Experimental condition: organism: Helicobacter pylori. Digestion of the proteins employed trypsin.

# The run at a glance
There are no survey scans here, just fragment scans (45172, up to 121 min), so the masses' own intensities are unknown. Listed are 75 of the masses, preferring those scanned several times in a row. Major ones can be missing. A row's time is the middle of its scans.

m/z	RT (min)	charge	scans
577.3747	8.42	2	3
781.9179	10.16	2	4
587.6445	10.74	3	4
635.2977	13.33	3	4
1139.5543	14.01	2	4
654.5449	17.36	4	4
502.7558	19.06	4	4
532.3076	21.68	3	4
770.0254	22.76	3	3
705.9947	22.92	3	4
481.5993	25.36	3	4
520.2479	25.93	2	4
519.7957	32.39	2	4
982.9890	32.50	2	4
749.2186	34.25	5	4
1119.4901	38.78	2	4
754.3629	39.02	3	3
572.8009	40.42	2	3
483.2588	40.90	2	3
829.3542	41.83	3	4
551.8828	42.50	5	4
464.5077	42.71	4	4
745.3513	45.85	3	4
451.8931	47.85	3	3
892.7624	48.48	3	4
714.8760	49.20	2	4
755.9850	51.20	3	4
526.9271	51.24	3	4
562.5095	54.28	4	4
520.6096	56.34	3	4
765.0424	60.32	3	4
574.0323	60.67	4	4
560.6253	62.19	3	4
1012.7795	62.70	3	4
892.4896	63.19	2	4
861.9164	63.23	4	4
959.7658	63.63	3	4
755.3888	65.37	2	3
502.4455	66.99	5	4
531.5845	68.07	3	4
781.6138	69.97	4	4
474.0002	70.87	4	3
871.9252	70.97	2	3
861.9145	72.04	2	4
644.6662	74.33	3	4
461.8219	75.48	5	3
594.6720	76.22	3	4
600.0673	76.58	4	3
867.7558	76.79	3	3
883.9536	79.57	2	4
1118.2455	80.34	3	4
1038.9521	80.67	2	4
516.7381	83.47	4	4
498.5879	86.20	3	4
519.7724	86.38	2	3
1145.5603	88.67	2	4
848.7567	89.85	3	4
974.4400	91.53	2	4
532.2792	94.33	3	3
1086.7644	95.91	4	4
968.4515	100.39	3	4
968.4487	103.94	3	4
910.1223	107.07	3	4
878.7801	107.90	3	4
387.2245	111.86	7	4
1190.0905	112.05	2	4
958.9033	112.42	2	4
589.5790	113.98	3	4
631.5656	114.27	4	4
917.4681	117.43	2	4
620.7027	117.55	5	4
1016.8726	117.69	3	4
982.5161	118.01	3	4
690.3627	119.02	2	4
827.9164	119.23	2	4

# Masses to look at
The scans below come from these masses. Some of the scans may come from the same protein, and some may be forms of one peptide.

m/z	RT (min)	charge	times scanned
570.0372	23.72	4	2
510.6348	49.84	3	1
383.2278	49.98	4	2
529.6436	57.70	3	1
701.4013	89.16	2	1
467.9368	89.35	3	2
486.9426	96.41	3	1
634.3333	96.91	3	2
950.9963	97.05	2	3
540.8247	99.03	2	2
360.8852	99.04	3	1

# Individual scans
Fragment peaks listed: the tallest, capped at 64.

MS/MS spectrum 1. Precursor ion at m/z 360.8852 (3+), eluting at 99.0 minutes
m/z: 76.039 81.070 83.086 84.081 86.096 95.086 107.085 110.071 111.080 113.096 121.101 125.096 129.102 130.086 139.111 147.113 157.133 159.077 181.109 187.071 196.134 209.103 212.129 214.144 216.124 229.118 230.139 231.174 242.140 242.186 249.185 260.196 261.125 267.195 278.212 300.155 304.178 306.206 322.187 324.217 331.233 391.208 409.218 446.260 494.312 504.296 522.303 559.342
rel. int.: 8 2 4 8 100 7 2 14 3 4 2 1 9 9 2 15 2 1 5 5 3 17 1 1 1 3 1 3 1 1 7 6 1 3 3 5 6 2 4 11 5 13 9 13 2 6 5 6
Marked peaks: y1 147.113, y2 260.196, y3 331.233, y4 446.260, y5 559.342, b2 209.103, b3 322.187, b4 409.218, b5 522.303, y1-H2O 129.102, y1-NH3 130.086, y2-H2O 242.186, b3-H2O 304.178, b4-H2O 391.208, b5-H2O 504.296, a2 181.109, int(DA-CO) 159.077, int(DA) 187.071, int(LD) 229.118, int(LDA) 300.155, K-NH3 immonium 84.081, L/I immonium 86.096, H immonium 110.071
Peptide call: HALSLLDALK (80%); HAISLLDALK (20%)
Leucine and isoleucine cannot be told apart here.

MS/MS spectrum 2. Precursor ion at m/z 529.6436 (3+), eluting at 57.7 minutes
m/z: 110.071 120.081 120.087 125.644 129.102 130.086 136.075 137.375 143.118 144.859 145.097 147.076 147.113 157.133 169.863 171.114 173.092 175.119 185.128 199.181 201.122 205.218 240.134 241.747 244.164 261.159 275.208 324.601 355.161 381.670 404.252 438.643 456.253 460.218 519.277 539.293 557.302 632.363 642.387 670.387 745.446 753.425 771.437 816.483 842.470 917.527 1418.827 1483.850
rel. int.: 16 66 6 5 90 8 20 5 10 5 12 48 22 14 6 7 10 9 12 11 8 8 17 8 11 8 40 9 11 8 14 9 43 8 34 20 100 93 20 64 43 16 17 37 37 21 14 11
Marked peaks: y1 147.113, y2 275.208, y3 404.252, y4 519.277, y5 632.363, y6 745.446, y7 816.483, y8 917.527, b3 456.253, b4 557.302, b5 670.387, b6 771.437, b7 842.470, y1-H2O 129.102, y1-NH3 130.086, b4-H2O 539.293, b6-H2O 753.425, int(TA-CO) 145.097, int(AL-CO) 157.133, int(TA) 173.092, int(AL) 185.128
Peptide call: (cam)-RIETITALLDEKK (65%); RIE(cam)TITALLDEKK (5%)
Positional isomers that this scan does not fully resolve.

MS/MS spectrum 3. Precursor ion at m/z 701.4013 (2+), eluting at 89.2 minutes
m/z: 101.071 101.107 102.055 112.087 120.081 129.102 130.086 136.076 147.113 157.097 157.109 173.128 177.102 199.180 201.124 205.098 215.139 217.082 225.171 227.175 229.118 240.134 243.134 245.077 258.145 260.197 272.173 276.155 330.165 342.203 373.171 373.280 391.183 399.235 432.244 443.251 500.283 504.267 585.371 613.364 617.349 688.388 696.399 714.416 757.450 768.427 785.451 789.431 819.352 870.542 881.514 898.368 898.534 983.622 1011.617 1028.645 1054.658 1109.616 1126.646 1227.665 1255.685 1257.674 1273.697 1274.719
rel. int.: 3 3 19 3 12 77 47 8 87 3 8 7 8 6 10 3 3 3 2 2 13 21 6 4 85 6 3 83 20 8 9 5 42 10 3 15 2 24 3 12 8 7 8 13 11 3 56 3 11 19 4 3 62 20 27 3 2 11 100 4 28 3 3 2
Marked peaks: y1 147.113, y2 276.155, y3 391.183, y4 504.267, y5 617.349, y6 688.388, y7 789.431, b3 399.235, b4 500.283, b5 613.364, b6 714.416, b7 785.451, b8 898.534, b9 1011.617, b10 1126.646, b11 1255.685, y1-H2O 129.102, y1-NH3 130.086, y2-H2O 258.145, y3-H2O 373.171, y8-NH3 2+ 443.251, b6-H2O 696.399, b7-NH3 768.427, b8-NH3 881.514, b10-NH3 1109.616, a5 585.371, a8 870.542, a9 983.622, int(LL-CO) 199.180, int(LD-CO) 201.124, int(TI) 215.139, int(DE-CO) 217.082, int(LL) 227.175, int(LD) 229.118, int(IE) 243.134, int(DE) 245.077, int(LLD) 342.203, K immonium 101.107, E immonium 102.055, R-NH3 immonium 112.087
Peptide call: RIETITALLDEK (99%)

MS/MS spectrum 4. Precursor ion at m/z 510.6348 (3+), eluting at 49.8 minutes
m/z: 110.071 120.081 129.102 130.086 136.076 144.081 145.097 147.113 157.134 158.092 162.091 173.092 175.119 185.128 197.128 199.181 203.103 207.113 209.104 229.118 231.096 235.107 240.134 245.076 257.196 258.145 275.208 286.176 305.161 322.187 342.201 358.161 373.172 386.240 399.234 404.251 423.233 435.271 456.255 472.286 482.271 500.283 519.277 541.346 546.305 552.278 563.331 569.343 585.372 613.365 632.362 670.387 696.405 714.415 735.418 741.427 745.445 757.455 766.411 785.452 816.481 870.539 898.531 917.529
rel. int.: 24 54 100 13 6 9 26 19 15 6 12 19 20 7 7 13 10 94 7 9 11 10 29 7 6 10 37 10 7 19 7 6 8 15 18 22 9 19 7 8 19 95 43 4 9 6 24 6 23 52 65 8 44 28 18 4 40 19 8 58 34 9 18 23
Compared with scan 3, this peptide measures about 128.09 Da heavier. Recurring here: that scan's b3, b4, b5, b6, b7, b8 and y1. Moved by the same mass: scan 3's y2 to 404.251 (y3 here), y3 to 519.277 (y4 here), y4 to 632.362 (y5 here), y5 to 745.445 (y6 here), y6 to 816.481 (y7 here).
Marked peaks: y1 147.113, y2 275.208, y3 404.251, y4 519.277, y5 632.362, y6 745.445, y7 816.481, y8 917.529, b3 399.234, b4 500.283, b5 613.365, b6 714.415, b7 785.452, b8 898.531, y1-H2O 129.102, y1-NH3 130.086, y2-H2O 257.196, y3-H2O 386.240, b4-H2O 482.271, b6-H2O 696.405, a4 472.286, a5 585.372, a7 757.455, a8 870.539, int(TA-CO) 145.097, int(AL-CO) 157.134, int(TA) 173.092, int(AL) 185.128, int(ET-CO) 203.103, int(LD) 229.118, int(ET) 231.096, int(EK-H2O) 240.134, int(DE) 245.076, int(EK) 258.145, int(ITA) 286.176, int(LLD) 342.201, int(LDE) 358.161, int(DEK) 373.172
Peptide call: RIETITALLDEKK (99%)

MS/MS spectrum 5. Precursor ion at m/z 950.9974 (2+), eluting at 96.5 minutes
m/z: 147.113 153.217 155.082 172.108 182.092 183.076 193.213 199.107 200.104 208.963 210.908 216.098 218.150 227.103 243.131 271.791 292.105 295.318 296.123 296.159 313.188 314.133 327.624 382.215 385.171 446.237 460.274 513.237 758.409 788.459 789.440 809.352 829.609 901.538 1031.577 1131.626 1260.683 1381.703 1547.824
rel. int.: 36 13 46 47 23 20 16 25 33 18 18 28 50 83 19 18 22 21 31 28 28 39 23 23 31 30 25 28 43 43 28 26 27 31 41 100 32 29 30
Marked peaks: y1 147.113, y2 218.150, y4 460.274, y8 788.459, y9 901.538, y11 1131.626, int(SAG) 216.098, int(SPE-H2O) 296.123, int(SPE) 314.133, int(PESA) 385.171
Peptide call: LGSPESAQTELSAGIELAK (90%)

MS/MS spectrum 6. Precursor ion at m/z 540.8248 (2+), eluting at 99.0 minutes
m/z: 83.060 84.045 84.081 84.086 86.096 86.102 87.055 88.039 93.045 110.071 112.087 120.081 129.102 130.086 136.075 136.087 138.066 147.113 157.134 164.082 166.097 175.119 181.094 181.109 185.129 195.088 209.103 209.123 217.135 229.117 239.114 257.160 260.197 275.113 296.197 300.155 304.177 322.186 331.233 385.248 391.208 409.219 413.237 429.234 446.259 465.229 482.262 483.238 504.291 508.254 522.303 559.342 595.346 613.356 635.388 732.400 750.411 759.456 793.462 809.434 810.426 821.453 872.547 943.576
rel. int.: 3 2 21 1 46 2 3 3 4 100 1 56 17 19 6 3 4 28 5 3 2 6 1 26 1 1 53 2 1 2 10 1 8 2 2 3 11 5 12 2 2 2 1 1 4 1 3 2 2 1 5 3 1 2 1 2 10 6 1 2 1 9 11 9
Marked peaks: y1 147.113, y2 260.197, y3 331.233, y4 446.259, y5 559.342, y7 759.456, y8 872.547, y9 943.576, b2 209.103, b3 322.186, b4 409.219, b5 522.303, b6 635.388, b7 750.411, b8 821.453, y1-H2O 129.102, y1-NH3 130.086, y4-NH3 429.234, b3-H2O 304.177, b4-H2O 391.208, b5-H2O 504.291, b7-H2O 732.400, a2 181.109, int(AL-CO) 157.134, int(AL) 185.129, int(LD) 229.117, int(LDA) 300.155, int(LLDA) 413.237, K-NH3 immonium 84.081, L/I immonium 86.096, D immonium 88.039, H immonium 110.071
Peptide call: HALSLLDALK (80%); HAISLLDALK (20%)
Leucine and isoleucine cannot be told apart here.

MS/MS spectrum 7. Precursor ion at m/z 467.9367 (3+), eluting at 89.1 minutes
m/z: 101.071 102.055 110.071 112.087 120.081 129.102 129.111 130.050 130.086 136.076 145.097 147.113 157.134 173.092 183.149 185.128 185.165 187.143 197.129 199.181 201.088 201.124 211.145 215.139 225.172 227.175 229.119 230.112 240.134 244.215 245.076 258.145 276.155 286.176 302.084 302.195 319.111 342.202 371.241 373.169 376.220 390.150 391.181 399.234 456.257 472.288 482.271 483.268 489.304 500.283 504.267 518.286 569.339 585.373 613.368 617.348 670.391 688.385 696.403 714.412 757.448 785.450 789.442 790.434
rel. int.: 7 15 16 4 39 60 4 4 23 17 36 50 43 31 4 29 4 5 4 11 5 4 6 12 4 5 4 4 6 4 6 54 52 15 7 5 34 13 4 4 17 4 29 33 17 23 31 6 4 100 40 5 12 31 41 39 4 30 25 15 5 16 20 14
Same neutral mass as scan 3, at another charge and at about the same time. The peaks in common include that scan's b7, y1, y2, y3, y4, y5, y6 and y7.
Marked peaks: y1 147.113, y2 276.155, y3 391.181, y4 504.267, y5 617.348, y6 688.385, y7 789.442, b3 399.234, b4 500.283, b5 613.368, b6 714.412, b7 785.450, y1-H2O 129.102, y1-NH3 130.086, y2-H2O 258.145, y3-H2O 373.169, b4-H2O 482.271, b6-H2O 696.403, a1 129.111, a3 371.241, a4 472.288, a5 585.373, int(TA-CO) 145.097, int(AL-CO) 157.134, int(TA) 173.092, int(AL) 185.128, int(TI-CO) 187.143, int(TI-H2O) 197.129, int(LL-CO) 199.181, int(LD-CO) 201.124, int(TI) 215.139, int(LL) 227.175, int(LD) 229.119, int(DE) 245.076, int(ITA) 286.176, int(LLD) 342.202, E immonium 102.055, R-NH3 immonium 112.087
Peptide call: RIETITALLDEK (99%)

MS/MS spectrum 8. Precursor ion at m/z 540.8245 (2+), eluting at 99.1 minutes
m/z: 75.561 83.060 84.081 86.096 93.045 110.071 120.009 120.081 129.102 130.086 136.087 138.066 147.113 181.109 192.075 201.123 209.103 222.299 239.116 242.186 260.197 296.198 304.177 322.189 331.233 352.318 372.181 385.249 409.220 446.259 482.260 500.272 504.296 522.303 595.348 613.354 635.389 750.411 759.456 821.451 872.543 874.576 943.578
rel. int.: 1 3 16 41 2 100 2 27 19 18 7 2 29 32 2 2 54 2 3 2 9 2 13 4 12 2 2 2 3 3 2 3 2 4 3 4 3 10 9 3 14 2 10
Marked peaks: y1 147.113, y2 260.197, y3 331.233, y4 446.259, y7 759.456, y8 872.543, y9 943.578, b2 209.103, b3 322.189, b4 409.220, b5 522.303, b6 635.389, b7 750.411, b8 821.451, y1-H2O 129.102, y1-NH3 130.086, y2-H2O 242.186, b3-H2O 304.177, b5-H2O 504.296, a2 181.109, int(LS) 201.123, K-NH3 immonium 84.081, L/I immonium 86.096, H immonium 110.071
Peptide call: HALSLLDALK (80%); HAISLLDALK (20%)
Leucine and isoleucine cannot be told apart here.

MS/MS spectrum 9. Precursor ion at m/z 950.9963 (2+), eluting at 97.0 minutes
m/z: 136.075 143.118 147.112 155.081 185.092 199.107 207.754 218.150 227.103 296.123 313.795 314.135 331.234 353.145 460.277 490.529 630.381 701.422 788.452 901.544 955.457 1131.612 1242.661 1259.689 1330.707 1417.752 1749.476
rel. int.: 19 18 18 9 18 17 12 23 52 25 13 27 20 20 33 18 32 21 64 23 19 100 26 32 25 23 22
The same precursor as scan 5. Shared peaks include scan 5's y1, y2, y4, y8, y9 and y11.
Marked peaks: y1 147.112, y2 218.150, y3 331.234, y4 460.277, y6 630.381, y7 701.422, y8 788.452, y9 901.544, y11 1131.612, y12 1259.689, y13 1330.707, y14 1417.752, y12-NH3 1242.661, a2 143.118, int(SP) 185.092, int(PE-CO) 199.107, int(PE) 227.103, int(SPE-H2O) 296.123, int(SPE) 314.135
Peptide call: LGSPESAQTELSAGIELAK (99%)

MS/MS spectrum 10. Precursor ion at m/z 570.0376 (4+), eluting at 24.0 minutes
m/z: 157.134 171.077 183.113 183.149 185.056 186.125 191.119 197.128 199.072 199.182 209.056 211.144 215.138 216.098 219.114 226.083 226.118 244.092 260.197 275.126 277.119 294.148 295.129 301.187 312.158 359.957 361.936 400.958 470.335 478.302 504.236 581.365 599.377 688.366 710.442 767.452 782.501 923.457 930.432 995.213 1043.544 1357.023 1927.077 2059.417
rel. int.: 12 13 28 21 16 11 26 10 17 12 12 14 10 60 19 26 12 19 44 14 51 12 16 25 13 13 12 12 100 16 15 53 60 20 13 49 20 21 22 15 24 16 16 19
Marked peaks: no ion series assigned
Peptide call: not identified

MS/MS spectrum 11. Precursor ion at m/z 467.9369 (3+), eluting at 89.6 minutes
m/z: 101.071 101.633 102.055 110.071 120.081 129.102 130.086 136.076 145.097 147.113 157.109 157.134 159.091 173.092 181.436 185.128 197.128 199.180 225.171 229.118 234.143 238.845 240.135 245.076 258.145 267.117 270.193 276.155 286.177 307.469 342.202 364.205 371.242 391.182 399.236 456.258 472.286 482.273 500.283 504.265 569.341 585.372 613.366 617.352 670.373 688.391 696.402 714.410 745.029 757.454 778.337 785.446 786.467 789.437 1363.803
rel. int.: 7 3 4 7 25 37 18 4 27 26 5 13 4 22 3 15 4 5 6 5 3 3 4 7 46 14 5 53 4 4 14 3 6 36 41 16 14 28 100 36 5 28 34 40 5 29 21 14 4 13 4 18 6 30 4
The same precursor as scan 7. Recurring here: scan 7's b7, y1, y2, y3, y4, y5, y6 and y7.
Marked peaks: y1 147.113, y2 276.155, y3 391.182, y4 504.265, y5 617.352, y6 688.391, y7 789.437, b2 270.193, b3 399.236, b4 500.283, b5 613.366, b6 714.410, b7 785.446, y1-H2O 129.102, y1-NH3 130.086, y2-H2O 258.145, y6-H2O 670.373, b4-H2O 482.273, b6-H2O 696.402, a3 371.242, a4 472.286, a5 585.372, a7 757.454, int(TA-CO) 145.097, int(AL-CO) 157.134, int(TA) 173.092, int(AL) 185.128, int(LD) 229.118, int(DE) 245.076, int(ITA) 286.177, int(LLD) 342.202, E immonium 102.055
Peptide call: RIETITALLDEK (99%)

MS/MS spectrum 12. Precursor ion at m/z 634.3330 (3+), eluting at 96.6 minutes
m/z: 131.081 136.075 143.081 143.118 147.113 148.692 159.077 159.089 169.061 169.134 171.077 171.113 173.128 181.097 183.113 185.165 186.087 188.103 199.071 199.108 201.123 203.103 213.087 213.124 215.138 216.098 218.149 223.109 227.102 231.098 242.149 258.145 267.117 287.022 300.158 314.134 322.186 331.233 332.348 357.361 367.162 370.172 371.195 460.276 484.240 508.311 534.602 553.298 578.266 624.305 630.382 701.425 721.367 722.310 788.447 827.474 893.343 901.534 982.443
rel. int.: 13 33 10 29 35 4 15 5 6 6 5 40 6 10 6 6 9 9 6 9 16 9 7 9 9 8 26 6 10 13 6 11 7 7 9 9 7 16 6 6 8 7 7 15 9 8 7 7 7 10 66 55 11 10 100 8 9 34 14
The same neutral mass as scan 9, in a different charge state and at about the same time. The peaks in common include scan 9's y1, y2, y3, y4, y6, y7, y8 and y9.
Marked peaks: y1 147.113, y2 218.149, y3 331.233, y4 460.276, y6 630.382, y7 701.425, y8 788.447, y9 901.534, b2 171.113, b3 258.145, b5 484.240, y2-NH3 201.123, b10-H2O 982.443, a2 143.118, int(SA-CO) 131.081, int(SA) 159.077, int(PE-CO) 199.108, int(TE-CO) 203.103, int(TE-H2O) 213.087, int(SAG) 216.098, int(PE) 227.102, int(TE) 231.098, int(AGI) 242.149, int(GIE) 300.158, int(SPE) 314.134, int(AGIE) 371.195
Peptide call: LGSPESAQTELSAGIELAK (99%)

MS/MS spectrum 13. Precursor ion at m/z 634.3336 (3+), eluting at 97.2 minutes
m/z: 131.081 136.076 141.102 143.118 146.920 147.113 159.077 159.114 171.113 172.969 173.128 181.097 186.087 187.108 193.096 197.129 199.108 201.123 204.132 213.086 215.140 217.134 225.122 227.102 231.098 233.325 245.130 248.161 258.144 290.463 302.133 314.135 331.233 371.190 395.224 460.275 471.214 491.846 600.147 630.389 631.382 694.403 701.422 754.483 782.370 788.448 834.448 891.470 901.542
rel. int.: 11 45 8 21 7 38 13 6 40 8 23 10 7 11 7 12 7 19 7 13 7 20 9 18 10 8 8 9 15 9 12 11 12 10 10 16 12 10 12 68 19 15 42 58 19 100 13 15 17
Same neutral mass as scan 9, in a different charge state and at about the same time. Shared peaks include that scan's y1, y3, y4, y6, y7, y8 and y9.
Marked peaks: y1 147.113, y3 331.233, y4 460.275, y6 630.389, y7 701.422, y8 788.448, y9 901.542, b2 171.113, b3 258.144, y2-NH3 201.123, a2 143.118, int(SA-CO) 131.081, int(SA) 159.077, int(PE-CO) 199.108, int(TE-H2O) 213.086, int(PE) 227.102, int(TE) 231.098, int(SPE) 314.135, int(AGIE) 371.190
Peptide call: LGSPESAQTELSAGIELAK (99%)

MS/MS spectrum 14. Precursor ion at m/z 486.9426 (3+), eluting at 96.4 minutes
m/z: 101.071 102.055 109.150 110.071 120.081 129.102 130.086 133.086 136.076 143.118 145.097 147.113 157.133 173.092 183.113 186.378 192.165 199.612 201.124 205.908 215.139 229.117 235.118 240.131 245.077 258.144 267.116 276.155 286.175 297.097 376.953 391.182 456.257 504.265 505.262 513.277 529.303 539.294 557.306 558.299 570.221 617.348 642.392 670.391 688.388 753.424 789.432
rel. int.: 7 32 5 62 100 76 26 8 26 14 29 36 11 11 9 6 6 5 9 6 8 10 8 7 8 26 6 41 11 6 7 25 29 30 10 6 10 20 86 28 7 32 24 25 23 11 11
Compared with scan 11, the neutral mass is about 57.02 Da heavier. Recurring here: that scan's y1, y2, y3, y4, y5, y6 and y7. Shifted by that mass: scan 11's b3 to 456.257, b4 to 557.306, b5 to 670.391.
Marked peaks: y1 147.113, y2 276.155, y3 391.182, y4 504.265, y5 617.348, y6 688.388, y7 789.432, b3 456.257, b4 557.306, b5 670.391, y1-H2O 129.102, y1-NH3 130.086, y2-H2O 258.144, y10-NH3 2+ 558.299, b4-H2O 539.294, b6-H2O 753.424, a5 642.392, int(TA-CO) 145.097, int(TA) 173.092, int(LD-CO) 201.124, int(TI) 215.139, int(LD) 229.117, int(DE) 245.077, int(ITA) 286.175, E immonium 102.055
Peptide call: (cam)-RIETITALLDEK (65%); RIE(cam)TITALLDEK (5%)
Positional isomers that this scan does not fully resolve.

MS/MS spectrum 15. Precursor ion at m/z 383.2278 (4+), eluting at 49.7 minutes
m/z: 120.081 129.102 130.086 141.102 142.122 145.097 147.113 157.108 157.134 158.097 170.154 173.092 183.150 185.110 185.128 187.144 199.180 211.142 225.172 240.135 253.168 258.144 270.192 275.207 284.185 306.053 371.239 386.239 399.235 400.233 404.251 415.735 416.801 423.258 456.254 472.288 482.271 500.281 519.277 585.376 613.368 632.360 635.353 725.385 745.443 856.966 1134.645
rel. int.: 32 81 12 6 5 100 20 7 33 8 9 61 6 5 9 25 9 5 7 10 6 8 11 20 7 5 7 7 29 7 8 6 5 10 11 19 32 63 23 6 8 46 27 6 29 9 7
Same neutral mass as scan 4, at another charge and at about the same time. The peaks in common include scan 4's b4, b5, y1, y2, y3, y4, y5 and y6.
Marked peaks: y1 147.113, y2 275.207, y3 404.251, y4 519.277, y5 632.360, y6 745.443, b2 270.192, b3 399.235, b4 500.281, b5 613.368, y1-H2O 129.102, y1-NH3 130.086, y3-H2O 386.239, y7-NH3 2+ 400.233, b2-NH3 253.168, b4-H2O 482.271, a3 371.239, a4 472.288
Peptide call: RIETITALLDEKK (99%)

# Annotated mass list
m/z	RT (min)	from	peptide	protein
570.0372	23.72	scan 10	unassigned	-
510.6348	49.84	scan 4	RIETITALLDEKK	rsfS
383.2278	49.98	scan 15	RIETITALLDEKK	rsfS
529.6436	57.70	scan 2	(cam)-RIETITALLDEKK (uncertain)	rsfS, if the peptide is right
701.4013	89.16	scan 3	RIETITALLDEK	rsfS
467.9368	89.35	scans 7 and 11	RIETITALLDEK	rsfS
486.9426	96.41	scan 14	(cam)-RIETITALLDEK (uncertain)	rsfS, if the peptide is right
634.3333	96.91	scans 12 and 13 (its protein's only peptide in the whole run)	LGSPESAQTELSAGIELAK	Beta-lactamase (A5JGF3) (rests on one peptide)
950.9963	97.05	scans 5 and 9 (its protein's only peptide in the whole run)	LGSPESAQTELSAGIELAK	Beta-lactamase (A5JGF3) (rests on one peptide)
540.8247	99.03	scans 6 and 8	HALSLLDALK (I or L uncertain)	rsfS
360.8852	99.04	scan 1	HALSLLDALK (I or L uncertain)	rsfS

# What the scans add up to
- Scans 1, 3, 4, 6, 7, 8, 11 and 15: 3 peptides of Ribosomal silencing factor RsfS (rsfS, O25960). These scans cover residues 4-16 and 45-54 of its 113 residues. Scans 2 and 14 may belong here too.